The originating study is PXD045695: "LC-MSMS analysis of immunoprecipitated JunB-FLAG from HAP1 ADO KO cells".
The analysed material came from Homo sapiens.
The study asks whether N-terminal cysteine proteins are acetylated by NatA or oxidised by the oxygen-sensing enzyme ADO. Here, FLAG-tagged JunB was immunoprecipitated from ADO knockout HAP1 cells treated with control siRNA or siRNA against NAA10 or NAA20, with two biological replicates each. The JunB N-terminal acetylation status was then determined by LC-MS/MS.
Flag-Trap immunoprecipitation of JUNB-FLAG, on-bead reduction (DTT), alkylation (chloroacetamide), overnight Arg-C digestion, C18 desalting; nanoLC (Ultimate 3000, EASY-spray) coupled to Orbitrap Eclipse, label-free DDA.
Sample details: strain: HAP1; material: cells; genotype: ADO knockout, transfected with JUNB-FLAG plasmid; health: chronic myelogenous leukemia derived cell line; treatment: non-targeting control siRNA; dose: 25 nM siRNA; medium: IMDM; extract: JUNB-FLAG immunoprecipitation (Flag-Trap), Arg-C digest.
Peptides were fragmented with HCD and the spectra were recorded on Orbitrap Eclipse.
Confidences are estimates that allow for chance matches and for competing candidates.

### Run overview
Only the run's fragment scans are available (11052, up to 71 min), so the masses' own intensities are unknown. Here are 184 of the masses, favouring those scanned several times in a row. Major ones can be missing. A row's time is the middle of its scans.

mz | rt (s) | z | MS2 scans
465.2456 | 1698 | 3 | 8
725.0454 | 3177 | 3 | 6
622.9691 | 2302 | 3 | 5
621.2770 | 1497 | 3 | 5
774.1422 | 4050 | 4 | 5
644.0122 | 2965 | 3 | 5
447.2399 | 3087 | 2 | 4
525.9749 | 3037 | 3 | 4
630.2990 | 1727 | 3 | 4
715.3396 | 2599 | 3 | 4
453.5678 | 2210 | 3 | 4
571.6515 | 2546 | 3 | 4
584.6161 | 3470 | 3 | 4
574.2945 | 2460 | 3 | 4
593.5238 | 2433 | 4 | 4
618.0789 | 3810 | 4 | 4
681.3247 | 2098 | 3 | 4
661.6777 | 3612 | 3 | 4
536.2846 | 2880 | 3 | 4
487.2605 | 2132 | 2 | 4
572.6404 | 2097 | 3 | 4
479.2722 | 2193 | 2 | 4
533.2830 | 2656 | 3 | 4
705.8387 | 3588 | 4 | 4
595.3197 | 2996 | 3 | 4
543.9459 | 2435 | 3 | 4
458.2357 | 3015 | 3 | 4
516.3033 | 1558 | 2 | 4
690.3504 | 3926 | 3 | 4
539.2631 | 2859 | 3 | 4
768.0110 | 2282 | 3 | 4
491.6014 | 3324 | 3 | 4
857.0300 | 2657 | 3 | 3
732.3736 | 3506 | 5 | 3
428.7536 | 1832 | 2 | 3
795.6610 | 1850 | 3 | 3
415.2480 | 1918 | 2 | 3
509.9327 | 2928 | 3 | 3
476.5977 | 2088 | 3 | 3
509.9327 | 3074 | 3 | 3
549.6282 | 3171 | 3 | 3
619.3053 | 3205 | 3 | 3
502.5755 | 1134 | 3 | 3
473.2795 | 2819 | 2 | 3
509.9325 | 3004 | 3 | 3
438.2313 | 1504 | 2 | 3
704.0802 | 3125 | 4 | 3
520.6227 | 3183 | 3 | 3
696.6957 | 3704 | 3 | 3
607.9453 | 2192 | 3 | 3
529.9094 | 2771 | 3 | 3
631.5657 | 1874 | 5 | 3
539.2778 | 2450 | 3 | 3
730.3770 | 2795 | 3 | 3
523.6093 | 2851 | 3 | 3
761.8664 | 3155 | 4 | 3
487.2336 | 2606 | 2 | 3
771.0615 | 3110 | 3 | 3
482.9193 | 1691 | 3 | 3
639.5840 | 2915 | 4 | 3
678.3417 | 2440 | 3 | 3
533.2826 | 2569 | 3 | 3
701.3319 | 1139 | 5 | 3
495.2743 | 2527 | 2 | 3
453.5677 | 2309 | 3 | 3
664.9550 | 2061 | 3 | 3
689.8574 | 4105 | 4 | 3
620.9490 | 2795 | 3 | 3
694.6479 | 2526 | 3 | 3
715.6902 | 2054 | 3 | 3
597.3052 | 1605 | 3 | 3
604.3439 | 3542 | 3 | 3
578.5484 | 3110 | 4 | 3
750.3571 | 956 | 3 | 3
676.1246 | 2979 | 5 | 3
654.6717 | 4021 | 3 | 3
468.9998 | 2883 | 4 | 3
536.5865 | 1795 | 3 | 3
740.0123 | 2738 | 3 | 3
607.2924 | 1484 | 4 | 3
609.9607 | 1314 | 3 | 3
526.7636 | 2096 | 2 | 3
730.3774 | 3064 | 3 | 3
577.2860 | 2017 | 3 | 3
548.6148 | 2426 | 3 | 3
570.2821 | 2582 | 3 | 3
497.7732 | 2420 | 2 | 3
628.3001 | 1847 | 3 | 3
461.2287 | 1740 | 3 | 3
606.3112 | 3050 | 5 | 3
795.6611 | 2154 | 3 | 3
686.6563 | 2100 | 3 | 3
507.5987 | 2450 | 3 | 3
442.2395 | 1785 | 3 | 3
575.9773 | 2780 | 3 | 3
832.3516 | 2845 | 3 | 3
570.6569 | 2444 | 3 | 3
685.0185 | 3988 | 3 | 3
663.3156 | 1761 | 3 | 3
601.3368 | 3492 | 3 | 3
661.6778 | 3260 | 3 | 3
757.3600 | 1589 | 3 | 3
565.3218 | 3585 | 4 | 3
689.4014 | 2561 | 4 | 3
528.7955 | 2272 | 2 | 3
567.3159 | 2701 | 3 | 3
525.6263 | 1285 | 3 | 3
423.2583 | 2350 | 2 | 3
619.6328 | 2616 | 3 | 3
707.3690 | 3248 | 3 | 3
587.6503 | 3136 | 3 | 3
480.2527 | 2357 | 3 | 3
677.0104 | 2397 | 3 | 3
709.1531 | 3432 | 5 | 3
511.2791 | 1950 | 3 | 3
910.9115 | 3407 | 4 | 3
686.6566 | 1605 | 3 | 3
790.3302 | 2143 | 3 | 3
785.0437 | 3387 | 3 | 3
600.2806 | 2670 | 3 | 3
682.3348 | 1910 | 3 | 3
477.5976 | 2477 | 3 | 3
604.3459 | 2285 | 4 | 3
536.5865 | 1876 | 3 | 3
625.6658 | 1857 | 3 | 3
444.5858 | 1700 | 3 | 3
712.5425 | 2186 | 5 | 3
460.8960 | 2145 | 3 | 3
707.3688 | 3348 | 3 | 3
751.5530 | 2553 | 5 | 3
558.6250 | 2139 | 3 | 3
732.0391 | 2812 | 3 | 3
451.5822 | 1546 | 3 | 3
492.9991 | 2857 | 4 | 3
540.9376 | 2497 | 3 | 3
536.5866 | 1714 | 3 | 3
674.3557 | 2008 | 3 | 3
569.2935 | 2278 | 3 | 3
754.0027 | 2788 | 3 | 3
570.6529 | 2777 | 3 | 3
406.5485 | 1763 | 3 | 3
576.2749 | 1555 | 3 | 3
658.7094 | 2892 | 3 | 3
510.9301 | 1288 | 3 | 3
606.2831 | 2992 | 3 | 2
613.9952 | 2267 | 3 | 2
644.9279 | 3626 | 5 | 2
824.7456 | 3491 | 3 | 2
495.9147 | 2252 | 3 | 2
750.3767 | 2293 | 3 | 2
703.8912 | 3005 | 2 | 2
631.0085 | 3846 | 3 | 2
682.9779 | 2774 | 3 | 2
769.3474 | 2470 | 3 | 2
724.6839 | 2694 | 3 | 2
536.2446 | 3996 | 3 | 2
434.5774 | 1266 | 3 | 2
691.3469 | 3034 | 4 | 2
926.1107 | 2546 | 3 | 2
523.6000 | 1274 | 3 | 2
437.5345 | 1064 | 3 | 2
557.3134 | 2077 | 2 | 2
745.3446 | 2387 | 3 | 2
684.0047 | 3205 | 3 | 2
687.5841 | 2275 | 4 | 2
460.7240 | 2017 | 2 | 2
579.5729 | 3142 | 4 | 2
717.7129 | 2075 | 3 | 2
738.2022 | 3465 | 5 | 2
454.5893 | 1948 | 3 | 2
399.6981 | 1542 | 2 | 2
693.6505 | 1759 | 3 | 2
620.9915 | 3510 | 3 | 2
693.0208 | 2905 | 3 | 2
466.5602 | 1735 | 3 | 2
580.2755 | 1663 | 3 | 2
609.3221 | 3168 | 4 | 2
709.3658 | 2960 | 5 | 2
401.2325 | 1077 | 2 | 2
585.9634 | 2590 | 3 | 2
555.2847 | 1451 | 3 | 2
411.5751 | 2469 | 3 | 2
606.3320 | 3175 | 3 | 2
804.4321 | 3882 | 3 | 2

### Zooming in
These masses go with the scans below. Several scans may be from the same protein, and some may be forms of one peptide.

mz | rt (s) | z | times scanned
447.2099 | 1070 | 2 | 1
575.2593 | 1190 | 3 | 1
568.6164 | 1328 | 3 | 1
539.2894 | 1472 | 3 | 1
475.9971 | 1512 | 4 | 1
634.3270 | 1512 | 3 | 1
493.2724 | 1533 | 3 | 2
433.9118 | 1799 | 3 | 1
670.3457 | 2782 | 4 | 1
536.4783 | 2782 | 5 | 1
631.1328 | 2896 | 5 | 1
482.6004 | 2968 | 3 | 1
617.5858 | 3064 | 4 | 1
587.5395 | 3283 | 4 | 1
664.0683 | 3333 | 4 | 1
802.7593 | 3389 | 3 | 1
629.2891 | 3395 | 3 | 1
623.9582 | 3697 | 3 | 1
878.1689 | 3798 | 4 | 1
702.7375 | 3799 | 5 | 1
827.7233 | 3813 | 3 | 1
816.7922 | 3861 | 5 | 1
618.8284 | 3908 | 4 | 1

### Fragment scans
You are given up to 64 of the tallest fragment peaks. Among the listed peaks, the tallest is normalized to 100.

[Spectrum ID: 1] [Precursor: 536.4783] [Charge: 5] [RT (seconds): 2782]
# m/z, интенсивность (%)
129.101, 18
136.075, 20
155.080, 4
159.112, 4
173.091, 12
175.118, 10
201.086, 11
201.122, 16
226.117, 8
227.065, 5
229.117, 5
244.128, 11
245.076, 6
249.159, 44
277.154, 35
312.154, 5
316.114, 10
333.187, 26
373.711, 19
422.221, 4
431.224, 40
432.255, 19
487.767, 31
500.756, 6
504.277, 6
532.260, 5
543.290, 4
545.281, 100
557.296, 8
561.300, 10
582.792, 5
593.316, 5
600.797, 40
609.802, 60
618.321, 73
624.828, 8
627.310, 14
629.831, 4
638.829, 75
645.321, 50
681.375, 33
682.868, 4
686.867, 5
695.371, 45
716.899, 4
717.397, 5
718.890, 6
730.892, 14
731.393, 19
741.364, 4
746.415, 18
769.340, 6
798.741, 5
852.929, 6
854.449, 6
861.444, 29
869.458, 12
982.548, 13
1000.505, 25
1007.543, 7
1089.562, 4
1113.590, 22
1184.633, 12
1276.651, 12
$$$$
Proposed peptide: LYMKARPFPDGLAEDIDKGEVSAR
Probability correct: 99%
Source protein: Elongation factor 2 (EEF2, P13639)
Fragment annotation: 136.075 is Y immonium; 173.091 is int. AE-CO; 175.118 is y1; 201.086 is int. AE; 201.122 is int. DI-CO; 227.065 is int. ED-H2O; 229.117 is int. DI; 244.128 is int. DK; 245.076 is int. ED; 249.159 is a2; 277.154 is b2; 316.114 is int. AED; 333.187 is y3; 373.711 is y7++; 422.221 is y8-H2O++; 431.224 is y8++; 432.255 is y4; 487.767 is y9++; 504.277 is b8++; 543.290 is y5-H2O; 545.281 is y10++; 561.300 is y5; 600.797 is y11-H2O++; 609.802 is y11++; 618.321 is y6; 627.310 is int. PFPDGL; 629.831 is b11-H2O++; 638.829 is b11++; 645.321 is y12++; 695.371 is b12++; 730.892 is b13++; 731.393 is b13++ 13C; 746.415 is y7; 852.929 is b15++; 861.444 is y8; 1007.543 is b8; 1089.562 is y10; 1276.651 is b11

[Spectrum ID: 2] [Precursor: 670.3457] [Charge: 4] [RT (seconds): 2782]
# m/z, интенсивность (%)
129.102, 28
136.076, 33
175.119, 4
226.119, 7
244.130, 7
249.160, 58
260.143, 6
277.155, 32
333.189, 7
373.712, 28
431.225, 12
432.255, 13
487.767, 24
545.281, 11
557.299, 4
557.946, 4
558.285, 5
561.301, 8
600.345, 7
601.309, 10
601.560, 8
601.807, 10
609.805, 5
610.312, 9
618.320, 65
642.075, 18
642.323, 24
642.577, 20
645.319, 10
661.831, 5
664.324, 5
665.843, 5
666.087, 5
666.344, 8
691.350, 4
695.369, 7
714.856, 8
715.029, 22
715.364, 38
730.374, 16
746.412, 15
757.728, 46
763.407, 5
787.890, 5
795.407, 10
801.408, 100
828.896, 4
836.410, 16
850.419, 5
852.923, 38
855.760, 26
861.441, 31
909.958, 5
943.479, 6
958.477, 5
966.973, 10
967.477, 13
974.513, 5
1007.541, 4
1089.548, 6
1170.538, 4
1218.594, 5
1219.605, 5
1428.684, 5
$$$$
Same neutral mass as scan 1, in a different charge state and at about the same time. Shared peaks include scan 1's y7++, y8, y8++, y9++, y10, y10++, y11++ and y12++.
Proposed peptide: LYMKARPFPDGLAEDIDKGEVSAR
Probability correct: 99%
Source protein: Elongation factor 2 (EEF2, P13639)
Fragment annotation: 136.076 is Y immonium; 175.119 is y1; 244.130 is int. DK; 249.160 is a2; 260.143 is int. MK; 277.155 is b2; 333.189 is y3; 373.712 is y7++; 431.225 is y8++; 432.255 is y4; 487.767 is y9++; 545.281 is y10++; 557.946 is y16+++; 558.285 is y16+++ 13C; 561.301 is y5; 601.309 is b10-H2O++; 601.807 is b10-NH3++; 609.805 is y11++; 610.312 is b10++; 618.320 is y6; 642.075 is y23++++; 642.323 is y23++++ 13C; 642.577 is y23++++ 13C2; 645.319 is y12++; 665.843 is precursor-H2O++++; 666.087 is precursor-NH3++++; 666.344 is precursor-NH3++++ 13C; 691.350 is y19+++; 695.369 is b12++; 715.029 is y20+++; 715.364 is y20+++ 13C; 730.374 is y14++; 746.412 is y7; 757.728 is y21+++; 787.890 is y15++; 795.407 is b14++; 801.408 is y22+++; 836.410 is y16++; 852.923 is b15++; 855.760 is y23+++; 861.441 is y8; 909.958 is y17++; 958.477 is y18++; 966.973 is b17++; 967.477 is b17++ 13C; 974.513 is y9; 1007.541 is b8; 1089.548 is y10; 1218.594 is y11; 1219.605 is y11 13C

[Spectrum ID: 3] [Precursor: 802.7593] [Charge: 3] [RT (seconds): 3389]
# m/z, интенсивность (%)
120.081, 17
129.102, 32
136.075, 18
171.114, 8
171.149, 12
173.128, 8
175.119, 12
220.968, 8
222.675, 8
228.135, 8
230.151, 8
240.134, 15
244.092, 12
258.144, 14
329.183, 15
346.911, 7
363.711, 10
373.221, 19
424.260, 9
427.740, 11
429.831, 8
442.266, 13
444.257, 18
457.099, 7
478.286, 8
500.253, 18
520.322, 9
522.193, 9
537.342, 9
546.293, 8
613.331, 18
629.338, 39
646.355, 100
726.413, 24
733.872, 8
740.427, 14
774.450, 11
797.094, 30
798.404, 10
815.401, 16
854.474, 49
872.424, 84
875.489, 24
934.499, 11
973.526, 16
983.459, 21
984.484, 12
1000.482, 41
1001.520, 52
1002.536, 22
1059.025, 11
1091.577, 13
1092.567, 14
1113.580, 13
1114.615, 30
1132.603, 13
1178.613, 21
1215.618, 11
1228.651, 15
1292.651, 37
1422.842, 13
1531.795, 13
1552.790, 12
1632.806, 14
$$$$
Proposed peptide: RVEDLLQFINSSETKPVSSTR
Probability correct: 99%
Source protein: Protein FAM193A (FAM193A, P78312)
Fragment annotation: 120.081 is b2-NH3++; 175.119 is y1; 228.135 is int. IN; 230.151 is int. TK; 363.711 is b6++; 427.740 is b7++; 500.253 is b4; 546.293 is y10++; 613.331 is b5; 646.355 is y6; 726.413 is b6; 774.450 is y7; 797.094 is precursor-NH3+++; 854.474 is b7; 875.489 is y8; 1002.536 is y18-H2O++; 1091.577 is y10; 1114.615 is b9; 1178.613 is y11; 1228.651 is b10; 1292.651 is y12; 1531.795 is b13; 1552.790 is y14; 1632.806 is b14

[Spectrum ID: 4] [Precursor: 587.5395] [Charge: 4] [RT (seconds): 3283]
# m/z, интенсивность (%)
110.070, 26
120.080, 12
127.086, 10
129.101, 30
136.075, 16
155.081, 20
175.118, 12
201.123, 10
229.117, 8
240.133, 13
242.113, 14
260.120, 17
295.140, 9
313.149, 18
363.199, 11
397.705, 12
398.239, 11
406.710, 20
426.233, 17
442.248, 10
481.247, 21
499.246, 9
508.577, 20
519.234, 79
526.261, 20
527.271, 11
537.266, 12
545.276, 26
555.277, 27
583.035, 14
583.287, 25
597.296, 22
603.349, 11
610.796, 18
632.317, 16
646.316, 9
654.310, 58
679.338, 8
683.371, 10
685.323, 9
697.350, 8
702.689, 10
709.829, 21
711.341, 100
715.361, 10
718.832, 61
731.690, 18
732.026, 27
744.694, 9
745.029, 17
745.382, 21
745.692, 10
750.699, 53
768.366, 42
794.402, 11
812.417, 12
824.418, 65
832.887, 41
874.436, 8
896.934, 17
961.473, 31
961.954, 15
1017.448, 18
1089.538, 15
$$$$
Proposed peptide: unassigned

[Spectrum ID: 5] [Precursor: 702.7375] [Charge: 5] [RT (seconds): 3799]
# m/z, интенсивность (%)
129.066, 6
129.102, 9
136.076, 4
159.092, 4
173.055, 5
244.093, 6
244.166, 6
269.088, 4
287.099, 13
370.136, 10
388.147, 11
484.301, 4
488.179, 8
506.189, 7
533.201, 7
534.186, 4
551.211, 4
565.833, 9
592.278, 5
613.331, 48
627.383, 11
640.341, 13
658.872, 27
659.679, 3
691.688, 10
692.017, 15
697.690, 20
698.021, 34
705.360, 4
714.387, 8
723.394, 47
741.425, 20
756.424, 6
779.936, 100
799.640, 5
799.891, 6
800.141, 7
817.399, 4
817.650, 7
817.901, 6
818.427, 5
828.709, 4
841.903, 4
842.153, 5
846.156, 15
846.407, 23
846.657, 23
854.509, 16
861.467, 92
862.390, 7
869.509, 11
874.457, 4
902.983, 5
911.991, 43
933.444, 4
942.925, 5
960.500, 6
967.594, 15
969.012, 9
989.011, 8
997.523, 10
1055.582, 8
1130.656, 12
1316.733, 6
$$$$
Proposed peptide: GADAAQAKVLTFLDSHC[Carbamidomethyl]EC[Carbamidomethyl]NEHWLEPLLER
Probability correct: 90%
Source protein: Polypeptide N-acetylgalactosaminyltransferase 2 (GALNT2, Q10471)
Fragment annotation: 129.066 is b2; 159.092 is W immonium; 244.093 is b3; 627.383 is y5; 756.424 is y6; 828.709 is y19+++; 862.390 is y20+++; 869.509 is y7; 942.925 is y14++; 1055.582 is y8

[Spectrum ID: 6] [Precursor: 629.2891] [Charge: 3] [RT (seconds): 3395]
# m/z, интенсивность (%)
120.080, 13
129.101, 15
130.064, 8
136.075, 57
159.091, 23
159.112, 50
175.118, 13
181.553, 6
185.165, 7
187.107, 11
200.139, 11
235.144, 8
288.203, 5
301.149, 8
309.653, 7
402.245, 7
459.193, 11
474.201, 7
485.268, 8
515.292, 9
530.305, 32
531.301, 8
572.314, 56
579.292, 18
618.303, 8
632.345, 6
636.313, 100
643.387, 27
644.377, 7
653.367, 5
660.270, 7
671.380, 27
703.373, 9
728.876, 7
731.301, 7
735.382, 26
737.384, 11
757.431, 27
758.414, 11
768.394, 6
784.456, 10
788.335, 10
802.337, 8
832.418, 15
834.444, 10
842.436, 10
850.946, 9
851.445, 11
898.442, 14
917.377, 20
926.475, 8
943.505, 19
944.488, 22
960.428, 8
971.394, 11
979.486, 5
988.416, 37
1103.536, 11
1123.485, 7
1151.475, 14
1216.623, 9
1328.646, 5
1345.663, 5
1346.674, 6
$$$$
Proposed peptide: WPDFNQEAYVGGTM[Oxidation]VR
Probability correct: 99%
Source protein: Polypeptide N-acetylgalactosaminyltransferase 2 (GALNT2, Q10471)
Fragment annotation: 120.080 is F immonium; 136.075 is Y immonium; 159.091 is W immonium; 175.118 is y1; 309.653 is y6-H2O++; 474.201 is int. PDFN; 515.292 is y5-CH4SO; 572.314 is y6-CH4SO; 579.292 is y5; 618.303 is y6-H2O; 636.313 is y6; 660.270 is b5; 671.380 is y7-CH4SO; 731.301 is int. PDFNQE; 735.382 is y7; 788.335 is b6; 834.444 is y8-CH4SO; 898.442 is y8; 917.377 is b7; 971.394 is b8-NH3; 988.416 is b8; 1123.485 is a9; 1151.475 is b9
Probably co-isolated: SVNIKEIC[Carbamidomethyl]WNLQNIR/3 at m/z 629.67, with 187.107 is b2; 288.203 is y2; 301.149 is b3; 402.245 is y3; 530.305 is y4; 643.387 is y5; 757.431 is y6; 784.456 is b7; 943.505 is y7; 944.488 is b8; 1103.536 is y8; 1216.623 is y9; 1345.663 is y10

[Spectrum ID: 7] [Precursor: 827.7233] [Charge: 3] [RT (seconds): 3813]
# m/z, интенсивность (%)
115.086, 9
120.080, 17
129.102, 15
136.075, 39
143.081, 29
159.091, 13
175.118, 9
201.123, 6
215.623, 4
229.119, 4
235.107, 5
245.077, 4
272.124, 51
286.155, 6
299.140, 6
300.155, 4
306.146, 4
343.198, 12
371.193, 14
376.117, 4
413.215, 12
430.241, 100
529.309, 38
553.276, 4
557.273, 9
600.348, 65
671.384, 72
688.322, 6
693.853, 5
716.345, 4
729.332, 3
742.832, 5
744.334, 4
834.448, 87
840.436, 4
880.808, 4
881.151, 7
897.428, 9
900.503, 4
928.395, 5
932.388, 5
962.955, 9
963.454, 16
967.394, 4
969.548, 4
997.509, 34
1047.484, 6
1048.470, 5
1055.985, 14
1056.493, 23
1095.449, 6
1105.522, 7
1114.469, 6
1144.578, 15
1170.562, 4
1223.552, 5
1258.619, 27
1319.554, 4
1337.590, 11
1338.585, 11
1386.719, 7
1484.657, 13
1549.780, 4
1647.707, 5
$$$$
Proposed peptide: AAEVWMDEYKNFYYAAVPSAR
Probability correct: 99%
Source protein: Polypeptide N-acetylgalactosaminyltransferase 2 (GALNT2, Q10471)
Fragment annotation: 115.086 is a2; 120.080 is F immonium; 136.075 is Y immonium; 143.081 is b2; 159.091 is W immonium; 175.118 is y1; 201.123 is int. EV-CO; 215.623 is y4++; 229.119 is int. EV; 235.107 is int. YA; 245.077 is int. DE; 272.124 is b3; 286.155 is int. VW; 300.155 is int. AEV; 306.146 is int. YAA; 343.198 is a4; 371.193 is b4; 376.117 is int. MDE; 413.215 is y4-NH3; 430.241 is y4; 529.309 is y5; 553.276 is int. YKNF; 557.273 is b5; 600.348 is y6; 671.384 is y7; 688.322 is b6; 693.853 is y12++; 742.832 is b12++; 834.448 is y8; 897.428 is y15++; 932.388 is b8; 962.955 is y16++; 963.454 is y16++ 13C; 997.509 is y9; 1047.484 is y17-NH3++; 1055.985 is y17++; 1056.493 is y17++ 13C; 1095.449 is b9; 1105.522 is y18++; 1144.578 is y10; 1223.552 is b10; 1258.619 is y11; 1319.554 is b11-H2O; 1337.590 is b11; 1338.585 is b11 13C; 1386.719 is y12; 1484.657 is b12; 1549.780 is y13; 1647.707 is b13

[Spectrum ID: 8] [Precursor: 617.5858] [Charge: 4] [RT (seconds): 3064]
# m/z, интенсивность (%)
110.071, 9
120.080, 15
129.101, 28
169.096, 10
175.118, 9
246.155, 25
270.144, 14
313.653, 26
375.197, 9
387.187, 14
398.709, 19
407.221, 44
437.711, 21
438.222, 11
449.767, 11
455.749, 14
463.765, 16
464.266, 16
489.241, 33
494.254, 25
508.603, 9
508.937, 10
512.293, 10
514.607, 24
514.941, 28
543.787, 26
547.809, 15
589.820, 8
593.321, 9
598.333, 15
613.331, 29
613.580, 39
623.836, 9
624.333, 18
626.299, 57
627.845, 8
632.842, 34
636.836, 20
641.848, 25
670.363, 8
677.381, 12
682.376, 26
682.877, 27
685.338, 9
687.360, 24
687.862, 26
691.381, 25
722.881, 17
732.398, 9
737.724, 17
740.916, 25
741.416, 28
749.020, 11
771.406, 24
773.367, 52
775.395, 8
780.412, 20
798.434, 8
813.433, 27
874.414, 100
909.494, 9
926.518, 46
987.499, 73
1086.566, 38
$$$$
Proposed peptide: KQWRVDLPATSVVITFHNEAR
Probability correct: 99%
Source protein: Polypeptide N-acetylgalactosaminyltransferase 2 (GALNT2, Q10471)
Fragment annotation: 110.071 is H immonium; 120.080 is b2-H2O++; 169.096 is int. PA; 175.118 is y1; 246.155 is y2; 270.144 is int. PAT; 313.653 is y5++; 375.197 is y3; 387.187 is y6++; 398.709 is b6-NH3++; 407.221 is b6++; 437.711 is y7++; 463.765 is b7++; 464.266 is b7++ 13C; 489.241 is y4; 494.254 is y8++; 512.293 is b8++; 514.607 is y14+++; 514.941 is y14+++ 13C; 543.787 is y9++; 547.809 is b9++; 589.820 is b10-NH3++; 593.321 is y10++; 598.333 is b10++; 613.331 is precursor-NH3++++; 613.580 is precursor-NH3++++ 13C; 626.299 is y5; 632.842 is b11-H2O++; 636.836 is y11++; 641.848 is b11++; 682.376 is b12-H2O++; 682.877 is b12-H2O++ 13C; 687.360 is y12++; 687.862 is y12++ 13C; 691.381 is b12++; 722.881 is y13++; 732.398 is b13-NH3++; 737.724 is y19+++; 740.916 is b13++; 741.416 is b13++ 13C; 771.406 is y14++; 773.367 is y6; 780.412 is y20+++; 813.433 is b6; 874.414 is y7; 909.494 is b7-NH3; 926.518 is b7; 987.499 is y8; 1086.566 is y9

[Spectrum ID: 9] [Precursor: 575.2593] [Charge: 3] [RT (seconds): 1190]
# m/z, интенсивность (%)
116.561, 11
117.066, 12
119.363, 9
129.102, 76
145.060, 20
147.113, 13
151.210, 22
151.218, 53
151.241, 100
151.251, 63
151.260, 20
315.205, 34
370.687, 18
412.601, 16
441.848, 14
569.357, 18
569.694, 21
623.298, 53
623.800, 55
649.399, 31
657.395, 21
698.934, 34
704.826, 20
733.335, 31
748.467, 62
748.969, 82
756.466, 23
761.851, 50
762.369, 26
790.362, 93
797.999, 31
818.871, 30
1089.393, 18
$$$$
Proposed peptide: SGGGGYSQNRWGNNNR
Probability correct: 90%
Source protein: Heterogeneous nuclear ribonucleoprotein U-like protein 1 (HNRNPUL1, Q9BUJ2)
Fragment annotation: 117.066 is a2; 145.060 is b2; 623.298 is y10++; 623.800 is y10++ 13C; 704.826 is y11++; 733.335 is y12++; 761.851 is y13++; 790.362 is y14++; 818.871 is y15++

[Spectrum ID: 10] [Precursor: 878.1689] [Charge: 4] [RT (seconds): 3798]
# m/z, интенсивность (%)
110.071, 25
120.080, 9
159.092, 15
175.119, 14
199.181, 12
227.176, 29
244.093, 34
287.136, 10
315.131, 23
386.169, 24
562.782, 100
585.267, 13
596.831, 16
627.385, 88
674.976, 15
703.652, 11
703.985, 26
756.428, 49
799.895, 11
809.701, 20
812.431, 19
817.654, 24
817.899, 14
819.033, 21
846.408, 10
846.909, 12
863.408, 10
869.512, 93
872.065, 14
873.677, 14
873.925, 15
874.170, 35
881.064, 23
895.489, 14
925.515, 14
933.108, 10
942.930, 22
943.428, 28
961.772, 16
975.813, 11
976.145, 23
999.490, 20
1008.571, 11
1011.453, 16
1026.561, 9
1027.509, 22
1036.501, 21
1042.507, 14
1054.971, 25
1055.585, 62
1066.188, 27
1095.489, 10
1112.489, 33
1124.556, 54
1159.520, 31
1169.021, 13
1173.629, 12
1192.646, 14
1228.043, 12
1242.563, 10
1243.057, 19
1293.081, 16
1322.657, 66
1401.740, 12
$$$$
The same neutral mass as scan 5, in a different charge state and at about the same time. The peaks in common include scan 5's b3, y5, y6, y7, y8 and y14++.
Proposed peptide: GADAAQAKVLTFLDSHC[Carbamidomethyl]EC[Carbamidomethyl]NEHWLEPLLER
Probability correct: 99%
Source protein: Polypeptide N-acetylgalactosaminyltransferase 2 (GALNT2, Q10471)
Fragment annotation: 110.071 is H immonium; 120.080 is F immonium; 159.092 is W immonium; 175.119 is y1; 199.181 is int. LL-CO; 227.176 is int. LL; 244.093 is b3; 287.136 is y2-NH3; 315.131 is b4; 386.169 is b5; 585.267 is b7; 596.831 is y9++; 627.385 is y5; 703.652 is y16+++; 703.985 is y16+++ 13C; 756.428 is y6; 812.431 is b9; 819.033 is b22+++; 869.512 is y7; 873.677 is precursor-H2O++++; 873.925 is precursor-NH3++++; 874.170 is precursor-NH3++++ 13C; 881.064 is b23+++; 925.515 is b10; 933.108 is y22+++; 942.930 is y14++; 943.428 is y14++ 13C; 961.772 is b25+++; 975.813 is y23+++; 976.145 is y23+++ 13C; 999.490 is y24+++; 1011.453 is y15++; 1026.561 is b11; 1054.971 is y16++; 1055.585 is y8; 1112.489 is y17++; 1159.520 is b21++; 1169.021 is y18++; 1173.629 is b12; 1192.646 is y9; 1228.043 is b22++; 1242.563 is y19++; 1243.057 is y19++ 13C; 1293.081 is y20++; 1401.740 is b14

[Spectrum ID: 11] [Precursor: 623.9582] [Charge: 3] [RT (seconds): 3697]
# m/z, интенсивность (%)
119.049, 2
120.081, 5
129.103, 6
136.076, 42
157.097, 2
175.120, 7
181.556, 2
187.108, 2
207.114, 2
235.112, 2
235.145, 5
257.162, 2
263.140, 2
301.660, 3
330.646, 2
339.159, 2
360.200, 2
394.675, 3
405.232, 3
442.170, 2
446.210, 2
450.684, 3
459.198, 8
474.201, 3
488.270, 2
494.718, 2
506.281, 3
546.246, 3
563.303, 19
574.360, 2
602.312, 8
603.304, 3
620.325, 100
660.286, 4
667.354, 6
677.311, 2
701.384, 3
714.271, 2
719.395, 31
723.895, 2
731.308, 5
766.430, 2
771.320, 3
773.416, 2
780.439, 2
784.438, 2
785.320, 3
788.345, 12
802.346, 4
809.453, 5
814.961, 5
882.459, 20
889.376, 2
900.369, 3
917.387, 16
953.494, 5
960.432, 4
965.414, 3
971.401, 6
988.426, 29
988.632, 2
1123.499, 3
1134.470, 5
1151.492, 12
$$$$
Against scan 6, this peptide measures about 15.99 Da lighter. The peaks in common include scan 6's b5, b6, b7, b8, b9 and y1. Shifted by that mass: that scan's y5 to 563.303, y6 to 620.325, y7 to 719.395, y8 to 882.459.
Proposed peptide: WPDFNQEAYVGGTMVR
Probability correct: 99%
Source protein: Polypeptide N-acetylgalactosaminyltransferase 2 (GALNT2, Q10471)
Fragment annotation: 120.081 is F immonium; 129.103 is int. VG-CO; 136.076 is Y immonium; 157.097 is int. VG; 175.120 is y1; 207.114 is int. AY-CO; 235.112 is int. AY; 235.145 is int. YV-CO; 257.162 is y2-NH3; 263.140 is int. YV; 301.660 is y6-H2O++; 360.200 is y7++; 405.232 is y3; 474.201 is int. PDFN; 488.270 is y4-H2O; 506.281 is y4; 563.303 is y5; 602.312 is y6-H2O; 603.304 is y6-NH3; 620.325 is y6; 660.286 is b5; 701.384 is y7-H2O; 719.395 is y7; 731.308 is int. PDFNQE; 771.320 is b6-NH3; 788.345 is b6; 882.459 is y8; 900.369 is b7-NH3; 917.387 is b7; 953.494 is y9; 960.432 is a8; 971.401 is b8-NH3; 988.426 is b8; 1123.499 is a9; 1134.470 is b9-NH3; 1151.492 is b9

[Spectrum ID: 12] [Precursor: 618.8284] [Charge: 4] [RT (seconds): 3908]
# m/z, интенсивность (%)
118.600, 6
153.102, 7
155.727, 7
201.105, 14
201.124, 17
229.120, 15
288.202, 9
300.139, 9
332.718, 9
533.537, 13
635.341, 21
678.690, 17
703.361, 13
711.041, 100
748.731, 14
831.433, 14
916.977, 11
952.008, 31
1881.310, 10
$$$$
Proposed peptide: EVIPMAAVKQALREAGDEFELR
Probability correct: 90%
Source protein: Bcl-2-like protein 1 (BCL2L1, Q07817)
Fragment annotation: 201.124 is a2; 229.120 is b2; 288.202 is y2; 300.139 is int. PMA; 678.690 is y18+++; 703.361 is y12++; 711.041 is y19+++; 748.731 is y20+++; 831.433 is y14++; 952.008 is y17++

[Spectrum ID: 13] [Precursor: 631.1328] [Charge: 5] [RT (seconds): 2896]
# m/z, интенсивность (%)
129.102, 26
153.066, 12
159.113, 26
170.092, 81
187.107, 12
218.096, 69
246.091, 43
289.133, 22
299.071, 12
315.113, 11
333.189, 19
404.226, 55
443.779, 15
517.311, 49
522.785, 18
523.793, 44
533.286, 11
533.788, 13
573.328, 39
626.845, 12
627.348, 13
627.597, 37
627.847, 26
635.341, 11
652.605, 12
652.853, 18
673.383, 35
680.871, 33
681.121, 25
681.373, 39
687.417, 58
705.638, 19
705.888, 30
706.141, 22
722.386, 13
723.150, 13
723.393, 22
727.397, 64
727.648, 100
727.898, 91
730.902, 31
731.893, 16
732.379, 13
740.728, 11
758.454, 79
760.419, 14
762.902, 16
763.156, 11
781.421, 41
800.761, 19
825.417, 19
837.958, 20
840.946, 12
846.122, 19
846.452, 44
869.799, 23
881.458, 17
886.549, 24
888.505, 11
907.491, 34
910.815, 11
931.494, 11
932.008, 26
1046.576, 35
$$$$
Proposed peptide: NMSVIAHVDHGKSTLTDSLVC[Carbamidomethyl]KAGIIASAR
Probability correct: 99%
Source protein: Elongation factor 2 (EEF2, P13639)
Fragment annotation: 159.113 is int. SV-CO; 187.107 is int. SV; 218.096 is a2; 246.091 is b2; 289.133 is int. C[Carbamidomethyl]K; 315.113 is b3-H2O; 333.189 is y3; 404.226 is y4; 443.779 is y9++; 517.311 is y5; 523.793 is y10++; 573.328 is y11++; 673.383 is y13++; 687.417 is y7; 722.386 is y14-NH3++; 730.902 is y14++; 758.454 is y8; 781.421 is y15++; 846.122 is y24+++; 846.452 is y24+++ 13C; 869.799 is y25+++; 886.549 is y9; 907.491 is y26+++; 932.008 is y18++; 1046.576 is y10

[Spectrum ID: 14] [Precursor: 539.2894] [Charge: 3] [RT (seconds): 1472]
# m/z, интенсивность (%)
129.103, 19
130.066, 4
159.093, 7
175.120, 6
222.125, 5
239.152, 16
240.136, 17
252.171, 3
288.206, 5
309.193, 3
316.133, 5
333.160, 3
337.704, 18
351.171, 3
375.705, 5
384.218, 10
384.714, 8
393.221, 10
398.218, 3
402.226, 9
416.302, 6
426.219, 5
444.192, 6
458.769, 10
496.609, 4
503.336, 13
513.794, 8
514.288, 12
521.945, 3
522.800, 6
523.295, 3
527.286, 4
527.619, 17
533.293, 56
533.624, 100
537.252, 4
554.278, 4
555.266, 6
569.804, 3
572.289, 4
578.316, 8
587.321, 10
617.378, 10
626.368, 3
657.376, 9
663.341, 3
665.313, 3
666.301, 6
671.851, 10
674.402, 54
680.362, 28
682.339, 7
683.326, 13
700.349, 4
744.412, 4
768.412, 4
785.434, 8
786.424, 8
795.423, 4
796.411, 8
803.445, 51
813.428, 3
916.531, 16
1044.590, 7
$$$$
Proposed peptide: QKWEQIEGNSKLR
Probability correct: 99%
Source protein: Polypeptide N-acetylgalactosaminyltransferase 2 (GALNT2, Q10471)
Fragment annotation: 159.093 is W immonium; 175.120 is y1; 222.125 is b3++; 239.152 is b2-H2O; 240.136 is b2-NH3; 252.171 is y4++; 288.206 is y2; 309.193 is y5++; 316.133 is int. WE; 337.704 is y6++; 393.221 is y7-H2O++; 398.218 is b6-H2O++; 402.226 is y7++; 416.302 is y3; 426.219 is b3-NH3; 444.192 is int. WEQ; 458.769 is y8++; 496.609 is y12+++; 503.336 is y4; 513.794 is y9-H2O++; 514.288 is y9-NH3++; 522.800 is y9++; 533.293 is precursor-H2O+++; 533.624 is precursor-NH3+++; 554.278 is b4-H2O; 555.266 is b4-NH3; 572.289 is b4; 578.316 is y10-H2O++; 587.321 is y10++; 617.378 is y5; 657.376 is y6-NH3; 671.851 is y11-NH3++; 674.402 is y6; 680.362 is y11++; 682.339 is b5-H2O; 683.326 is b5-NH3; 700.349 is b5; 744.412 is y12++; 785.434 is y7-H2O; 786.424 is y7-NH3; 795.423 is b6-H2O; 796.411 is b6-NH3; 803.445 is y7; 813.428 is b6; 916.531 is y8; 1044.590 is y9

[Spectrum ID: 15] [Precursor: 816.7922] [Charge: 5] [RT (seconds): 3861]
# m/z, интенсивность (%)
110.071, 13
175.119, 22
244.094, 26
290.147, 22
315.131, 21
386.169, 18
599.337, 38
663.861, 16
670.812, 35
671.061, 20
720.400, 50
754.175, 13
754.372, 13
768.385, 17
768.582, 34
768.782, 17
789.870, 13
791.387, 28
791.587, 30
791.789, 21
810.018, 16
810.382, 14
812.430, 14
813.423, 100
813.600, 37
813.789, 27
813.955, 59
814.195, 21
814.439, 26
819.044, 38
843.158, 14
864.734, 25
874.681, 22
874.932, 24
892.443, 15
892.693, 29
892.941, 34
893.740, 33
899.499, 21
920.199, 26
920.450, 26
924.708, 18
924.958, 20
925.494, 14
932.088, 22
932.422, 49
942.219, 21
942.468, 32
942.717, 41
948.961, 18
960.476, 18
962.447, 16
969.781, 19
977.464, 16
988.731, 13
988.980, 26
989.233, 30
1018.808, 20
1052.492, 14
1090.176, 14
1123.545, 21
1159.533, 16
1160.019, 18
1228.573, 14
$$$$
Against scan 5, the neutral mass is about 570.27 Da heavier. The peaks in common include that scan's b3. Moved by the same mass, divided by the ion's charge: that scan's y19+++ to 1018.808 (y24+++ here), y20+++ to 1052.492 (y25+++ here).
Proposed peptide: GADAAQAKVLTFLDSHC[Carbamidomethyl]EC[Carbamidomethyl]NEHWLEPLLERVAEDR
Probability correct: 99%
Source protein: Polypeptide N-acetylgalactosaminyltransferase 2 (GALNT2, Q10471)
Fragment annotation: 110.071 is H immonium; 175.119 is y1; 244.094 is b3; 290.147 is y2; 315.131 is b4; 386.169 is b5; 599.337 is y10++; 663.861 is y11++; 720.400 is y12++; 812.430 is b9; 813.423 is b16++; 864.734 is y20+++; 893.740 is y21+++; 932.088 is y22+++; 932.422 is y22+++ 13C; 948.961 is b18-H2O++; 969.781 is y23+++; 1018.808 is y24+++; 1052.492 is y25+++; 1090.176 is y26+++

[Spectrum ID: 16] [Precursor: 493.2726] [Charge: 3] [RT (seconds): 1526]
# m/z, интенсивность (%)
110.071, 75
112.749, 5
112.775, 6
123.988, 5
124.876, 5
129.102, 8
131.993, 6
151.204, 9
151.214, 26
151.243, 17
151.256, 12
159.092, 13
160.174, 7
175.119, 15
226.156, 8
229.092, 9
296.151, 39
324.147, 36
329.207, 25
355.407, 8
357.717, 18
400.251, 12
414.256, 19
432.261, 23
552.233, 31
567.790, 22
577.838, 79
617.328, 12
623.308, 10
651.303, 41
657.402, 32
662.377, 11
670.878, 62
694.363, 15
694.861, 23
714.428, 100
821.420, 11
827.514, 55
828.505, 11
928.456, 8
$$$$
Proposed peptide: HWGGNVLGPKSVAR
Probability correct: 99%
Source protein: Large ribosomal subunit protein eL8 (RPL7A, P62424)
Fragment annotation: 110.071 is H immonium; 159.092 is W immonium; 175.119 is y1; 226.156 is int. PK; 229.092 is int. GGN; 296.151 is a2; 324.147 is b2; 329.207 is y6++; 357.717 is y7++; 414.256 is y8++; 432.261 is y4; 552.233 is b5; 577.838 is y12++; 623.308 is a6; 651.303 is b6; 657.402 is y6; 670.878 is y13++; 714.428 is y7; 827.514 is y8

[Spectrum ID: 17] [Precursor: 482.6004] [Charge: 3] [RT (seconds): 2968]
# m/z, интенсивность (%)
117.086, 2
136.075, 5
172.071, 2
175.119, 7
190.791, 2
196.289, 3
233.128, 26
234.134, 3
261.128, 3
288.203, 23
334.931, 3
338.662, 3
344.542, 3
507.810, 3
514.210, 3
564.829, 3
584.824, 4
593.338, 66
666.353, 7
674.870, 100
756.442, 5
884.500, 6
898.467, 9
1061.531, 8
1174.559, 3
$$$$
Proposed peptide: PYGNIQSRLELR
Probability correct: 99%
Source protein: Polypeptide N-acetylgalactosaminyltransferase 2 (GALNT2, Q10471)
Fragment annotation: 136.075 is Y immonium; 172.071 is int. GN; 175.119 is y1; 233.128 is a2; 234.134 is a2 13C; 288.203 is y2; 507.810 is y8++; 564.829 is y9++; 584.824 is y10-NH3++; 593.338 is y10++; 666.353 is y11-NH3++; 674.870 is y11++; 756.442 is y6-NH3; 884.500 is y7-NH3

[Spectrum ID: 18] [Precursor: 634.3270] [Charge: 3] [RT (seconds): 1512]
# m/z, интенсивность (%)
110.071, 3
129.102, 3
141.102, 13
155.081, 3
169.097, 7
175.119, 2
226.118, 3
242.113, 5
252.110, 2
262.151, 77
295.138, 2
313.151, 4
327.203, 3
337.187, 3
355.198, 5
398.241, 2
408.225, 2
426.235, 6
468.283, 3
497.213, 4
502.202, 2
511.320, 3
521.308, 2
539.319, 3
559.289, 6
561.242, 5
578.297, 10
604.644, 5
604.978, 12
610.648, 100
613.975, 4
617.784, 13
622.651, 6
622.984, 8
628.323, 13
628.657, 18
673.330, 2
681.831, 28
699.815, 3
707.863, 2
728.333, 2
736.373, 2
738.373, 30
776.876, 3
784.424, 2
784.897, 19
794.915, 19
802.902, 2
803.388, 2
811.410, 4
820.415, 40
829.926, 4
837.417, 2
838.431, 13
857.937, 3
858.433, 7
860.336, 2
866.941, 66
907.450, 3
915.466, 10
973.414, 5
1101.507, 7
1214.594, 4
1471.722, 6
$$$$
Proposed peptide: APGSLIKLQGC[Carbamidomethyl]RENDSR
Probability correct: 99%
Source protein: Polypeptide N-acetylgalactosaminyltransferase 2 (GALNT2, Q10471)
Fragment annotation: 141.102 is a2; 155.081 is int. PG; 169.097 is b2; 175.119 is y1; 226.118 is b3; 242.113 is int. PGS; 262.151 is y2; 295.138 is b4-H2O; 313.151 is b4; 355.198 is int. PGSL; 398.241 is a5; 408.225 is b5-H2O; 426.235 is b5; 468.283 is int. PGSLI; 497.213 is y8++; 511.320 is a6; 521.308 is b6-H2O; 539.319 is b6; 559.289 is y14+++; 561.242 is y9++; 578.297 is y15+++; 610.648 is y16+++; 617.784 is y10++; 628.323 is precursor-H2O+++; 628.657 is precursor-NH3+++; 681.831 is y11++; 738.373 is y12++; 794.915 is y13++; 811.410 is b15-H2O++; 820.415 is b15++; 838.431 is y14++; 857.937 is y15-H2O++; 858.433 is y15-NH3++; 866.941 is y15++; 915.466 is y16++

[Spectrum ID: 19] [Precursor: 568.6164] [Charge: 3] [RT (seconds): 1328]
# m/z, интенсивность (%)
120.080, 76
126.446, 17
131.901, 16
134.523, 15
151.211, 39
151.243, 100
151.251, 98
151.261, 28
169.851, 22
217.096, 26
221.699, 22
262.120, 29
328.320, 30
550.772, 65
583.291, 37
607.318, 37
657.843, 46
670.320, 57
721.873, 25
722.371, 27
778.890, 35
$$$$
Proposed peptide: FNQTLSTNKSGYTSR
Probability correct: 99%
Source protein: Protein ABHD18 (ABHD18, Q0P651)
Fragment annotation: 120.080 is F immonium; 262.120 is b2; 550.772 is y10++; 583.291 is y5; 607.318 is y11++; 657.843 is y12++; 670.320 is y6; 721.873 is y13++; 722.371 is y13++ 13C; 778.890 is y14++

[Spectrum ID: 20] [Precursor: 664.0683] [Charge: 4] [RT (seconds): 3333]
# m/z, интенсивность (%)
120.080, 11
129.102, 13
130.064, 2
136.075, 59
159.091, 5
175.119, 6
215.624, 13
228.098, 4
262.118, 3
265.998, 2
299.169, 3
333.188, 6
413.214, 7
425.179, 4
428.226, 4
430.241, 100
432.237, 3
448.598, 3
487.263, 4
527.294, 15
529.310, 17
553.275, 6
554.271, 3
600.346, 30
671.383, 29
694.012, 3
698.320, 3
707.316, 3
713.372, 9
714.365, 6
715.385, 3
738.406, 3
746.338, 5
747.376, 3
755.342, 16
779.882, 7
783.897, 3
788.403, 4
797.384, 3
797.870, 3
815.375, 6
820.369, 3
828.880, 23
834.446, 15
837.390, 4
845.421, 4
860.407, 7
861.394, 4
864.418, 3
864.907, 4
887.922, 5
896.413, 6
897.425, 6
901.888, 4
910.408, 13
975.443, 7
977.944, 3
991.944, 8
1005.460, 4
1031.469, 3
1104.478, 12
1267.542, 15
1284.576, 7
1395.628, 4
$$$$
Against scan 7, this peptide measures about 172.10 Da heavier. The peaks in common include scan 7's y1, y4, y4++, y5, y6, y7, y8 and y15++. Shifted by that mass, divided by the ion's charge: that scan's b6 to 860.407 (b7 here), b8 to 1104.478 (b9 here), b9 to 1267.542 (b10 here), b10 to 1395.628 (b11 here), b12++ to 828.880 (b13++ here).
Proposed peptide: RAAEVWM[Oxidation]DEYKNFYYAAVPSAR
Probability correct: 99%
Source protein: Polypeptide N-acetylgalactosaminyltransferase 2 (GALNT2, Q10471)
Fragment annotation: 120.080 is F immonium; 136.075 is Y immonium; 159.091 is W immonium; 175.119 is y1; 215.624 is y4++; 262.118 is int. NF; 333.188 is y3; 413.214 is y4-NH3; 425.179 is int. NFY; 428.226 is b4; 430.241 is y4; 527.294 is b5; 529.310 is y5; 553.275 is int. YKNF; 600.346 is y6; 671.383 is y7; 698.320 is b11++; 713.372 is b6; 746.338 is b12-H2O++; 755.342 is b12++; 820.369 is b13-NH3++; 828.880 is b13++; 834.446 is y8; 860.407 is b7; 897.425 is y15++; 901.888 is b14-NH3++; 910.408 is b14++; 975.443 is b8; 991.944 is b15++; 1104.478 is b9; 1267.542 is b10; 1395.628 is b11

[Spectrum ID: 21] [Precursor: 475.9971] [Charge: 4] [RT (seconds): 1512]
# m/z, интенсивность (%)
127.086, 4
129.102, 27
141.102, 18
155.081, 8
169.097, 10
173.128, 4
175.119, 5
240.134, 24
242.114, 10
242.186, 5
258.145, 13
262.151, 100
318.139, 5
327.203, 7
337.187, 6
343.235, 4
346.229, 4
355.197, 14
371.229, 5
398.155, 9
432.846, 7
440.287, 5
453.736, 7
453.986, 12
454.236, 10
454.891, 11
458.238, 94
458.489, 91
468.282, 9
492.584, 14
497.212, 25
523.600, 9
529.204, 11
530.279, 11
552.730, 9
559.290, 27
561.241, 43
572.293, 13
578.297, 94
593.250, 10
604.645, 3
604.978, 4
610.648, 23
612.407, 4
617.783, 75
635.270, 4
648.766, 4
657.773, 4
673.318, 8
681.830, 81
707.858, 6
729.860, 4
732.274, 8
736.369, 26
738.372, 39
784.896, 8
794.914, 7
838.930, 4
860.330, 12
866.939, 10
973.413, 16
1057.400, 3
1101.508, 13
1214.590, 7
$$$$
Same neutral mass as scan 18, in a different charge state and at about the same time. Recurring here: that scan's y10++, y11++, y12++, y13++, y14+++, y15++, y15+++ and y16+++.
Proposed peptide: APGSLIKLQGC[Carbamidomethyl]RENDSR
Probability correct: 99%
Source protein: Polypeptide N-acetylgalactosaminyltransferase 2 (GALNT2, Q10471)
Fragment annotation: 127.086 is int. PG-CO; 141.102 is a2; 155.081 is int. PG; 169.097 is b2; 175.119 is y1; 240.134 is int. GSL-H2O; 242.114 is int. PGS; 242.186 is int. IK; 258.145 is int. GSL; 262.151 is y2; 355.197 is int. PGSL; 371.229 is int. GSLI; 454.891 is y11+++; 458.238 is y16++++; 458.489 is y16++++ 13C; 468.282 is int. PGSLI; 492.584 is y12+++; 497.212 is y8++; 530.279 is y13+++; 552.730 is y9-NH3++; 559.290 is y14+++; 561.241 is y9++; 578.297 is y15+++; 610.648 is y16+++; 617.783 is y10++; 673.318 is y11-NH3++; 681.830 is y11++; 729.860 is y12-NH3++; 738.372 is y12++; 794.914 is y13++; 866.939 is y15++

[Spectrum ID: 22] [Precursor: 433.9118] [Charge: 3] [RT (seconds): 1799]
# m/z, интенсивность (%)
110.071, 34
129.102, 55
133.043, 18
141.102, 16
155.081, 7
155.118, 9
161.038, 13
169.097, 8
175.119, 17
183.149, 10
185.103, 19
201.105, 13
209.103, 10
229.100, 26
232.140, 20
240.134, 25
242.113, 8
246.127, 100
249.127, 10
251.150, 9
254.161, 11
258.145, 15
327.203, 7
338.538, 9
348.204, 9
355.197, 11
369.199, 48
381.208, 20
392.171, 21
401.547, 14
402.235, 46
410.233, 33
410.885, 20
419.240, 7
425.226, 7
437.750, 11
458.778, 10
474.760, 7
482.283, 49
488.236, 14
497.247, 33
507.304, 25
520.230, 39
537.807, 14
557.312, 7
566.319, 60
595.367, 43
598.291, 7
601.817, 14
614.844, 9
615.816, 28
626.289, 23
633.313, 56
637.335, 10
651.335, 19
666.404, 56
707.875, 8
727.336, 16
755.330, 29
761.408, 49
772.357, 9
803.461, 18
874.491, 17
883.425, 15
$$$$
Compared with scan 18, the neutral mass is about 601.25 Da lighter. The peaks in common include that scan's b2 and y1. Moved by the same mass, divided by the ion's charge: scan 18's y11++ to 381.208 (y6++ here), y12++ to 437.750 (y7++ here), y14++ to 537.807 (y9++ here), y15++ to 566.319 (y10++ here), y16++ to 614.844 (y11++ here).
Proposed peptide: APGSLIKLQGC[Carbamidomethyl]R
Probability correct: 99%
Source protein: Polypeptide N-acetylgalactosaminyltransferase 2 (GALNT2, Q10471)
Fragment annotation: 133.043 is C(cam) immonium; 141.102 is a2; 169.097 is b2; 175.119 is y1; 240.134 is int. GSL-H2O; 242.113 is int. PGS; 258.145 is int. GSL; 355.197 is int. PGSL; 381.208 is y6++; 392.171 is y3; 410.233 is y11+++; 437.750 is y7++; 520.230 is y4; 537.807 is y9++; 557.312 is y10-H2O++; 566.319 is y10++; 614.844 is y11++; 633.313 is y5; 761.408 is y6; 874.491 is y7
Probably co-isolated: C[Carbamidomethyl]LPRQDEEKPLHALLHGR/5 at m/z 434.63, with 232.140 is y2; 369.199 is y3; 482.283 is y4; 595.367 is y5; 666.404 is y6; 803.461 is y7

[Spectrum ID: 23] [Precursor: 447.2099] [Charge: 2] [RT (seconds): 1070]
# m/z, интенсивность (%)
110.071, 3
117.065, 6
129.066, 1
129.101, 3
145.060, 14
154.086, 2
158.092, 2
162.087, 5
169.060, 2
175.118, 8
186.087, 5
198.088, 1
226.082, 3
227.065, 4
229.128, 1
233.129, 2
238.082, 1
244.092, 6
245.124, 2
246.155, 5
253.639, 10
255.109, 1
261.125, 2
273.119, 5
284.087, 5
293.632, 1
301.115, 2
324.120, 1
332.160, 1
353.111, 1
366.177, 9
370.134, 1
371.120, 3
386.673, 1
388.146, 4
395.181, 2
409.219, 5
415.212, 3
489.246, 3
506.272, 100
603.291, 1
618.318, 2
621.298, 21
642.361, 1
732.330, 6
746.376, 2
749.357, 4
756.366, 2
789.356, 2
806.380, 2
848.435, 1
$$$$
Proposed peptide: SGQDPYAR
Probability correct: 99%
Source protein: Polypeptide N-acetylgalactosaminyltransferase 2 (GALNT2, Q10471)
Fragment annotation: 117.065 is a2; 145.060 is b2; 158.092 is y1-NH3; 175.118 is y1; 186.087 is int. GQ; 229.128 is y2-NH3; 233.129 is int. PY-CO; 244.092 is int. QD; 245.124 is a3; 246.155 is y2; 253.639 is y4++; 255.109 is b3-H2O; 261.125 is int. PY; 273.119 is b3; 301.115 is int. GQD; 332.160 is int. PYA; 366.177 is y6-H2O++; 370.134 is b4-H2O; 371.120 is b4-NH3; 388.146 is b4; 395.181 is y7-NH3++; 409.219 is y3; 489.246 is y4-NH3; 506.272 is y4; 603.291 is y5-H2O; 621.298 is y5; 732.330 is y6-NH3; 749.357 is y6; 789.356 is y7-NH3; 806.380 is y7

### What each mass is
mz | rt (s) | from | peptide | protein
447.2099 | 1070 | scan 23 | SGQDPYAR | GALNT2
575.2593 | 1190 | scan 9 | SGGGGYSQNRWGNNNR | HNRNPUL1
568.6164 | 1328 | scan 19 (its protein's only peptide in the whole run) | FNQTLSTNKSGYTSR | ABHD18 (rests on one peptide)
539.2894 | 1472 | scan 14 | QKWEQIEGNSKLR | GALNT2
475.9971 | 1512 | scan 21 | APGSLIKLQGC[Carbamidomethyl]RENDSR | GALNT2
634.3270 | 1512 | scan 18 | APGSLIKLQGC[Carbamidomethyl]RENDSR | GALNT2
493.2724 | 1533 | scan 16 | HWGGNVLGPKSVAR | RPL7A
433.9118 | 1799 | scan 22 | APGSLIKLQGC[Carbamidomethyl]R | GALNT2
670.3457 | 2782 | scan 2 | LYMKARPFPDGLAEDIDKGEVSAR | EEF2
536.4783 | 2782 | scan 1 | LYMKARPFPDGLAEDIDKGEVSAR | EEF2
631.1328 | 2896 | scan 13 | NMSVIAHVDHGKSTLTDSLVC[Carbamidomethyl]KAGIIASAR | EEF2
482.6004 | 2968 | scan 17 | PYGNIQSRLELR | GALNT2
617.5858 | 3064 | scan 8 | KQWRVDLPATSVVITFHNEAR | GALNT2
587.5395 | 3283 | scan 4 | unlabelled | -
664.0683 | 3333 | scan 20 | RAAEVWM[Oxidation]DEYKNFYYAAVPSAR | GALNT2
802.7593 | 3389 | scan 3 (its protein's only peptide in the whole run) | RVEDLLQFINSSETKPVSSTR | FAM193A (rests on one peptide)
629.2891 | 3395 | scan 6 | WPDFNQEAYVGGTM[Oxidation]VR | GALNT2
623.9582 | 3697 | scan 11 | WPDFNQEAYVGGTMVR | GALNT2
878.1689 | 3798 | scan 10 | GADAAQAKVLTFLDSHC[Carbamidomethyl]EC[Carbamidomethyl]NEHWLEPLLER | GALNT2
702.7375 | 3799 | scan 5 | GADAAQAKVLTFLDSHC[Carbamidomethyl]EC[Carbamidomethyl]NEHWLEPLLER | GALNT2
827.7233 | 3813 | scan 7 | AAEVWMDEYKNFYYAAVPSAR | GALNT2
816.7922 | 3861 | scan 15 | GADAAQAKVLTFLDSHC[Carbamidomethyl]EC[Carbamidomethyl]NEHWLEPLLERVAEDR | GALNT2
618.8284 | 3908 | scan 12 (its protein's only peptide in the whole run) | EVIPMAAVKQALREAGDEFELR | BCL2L1 (rests on one peptide)

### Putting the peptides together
- Scans 1, 2 and 13: 2 peptides of Elongation factor 2 (EEF2, P13639). These scans cover residues 21-50 and 602-625 of its 858 residues.
- Scans 5, 6, 7, 8, 10, 11, 14, 15, 17, 18, 20, 21, 22 and 23: 11 peptides of Polypeptide N-acetylgalactosaminyltransferase 2 (GALNT2, Q10471). These scans cover residues 78-101, 129-149, 211-245, 383-404, 407-418 and 503-532 of its 571 residues.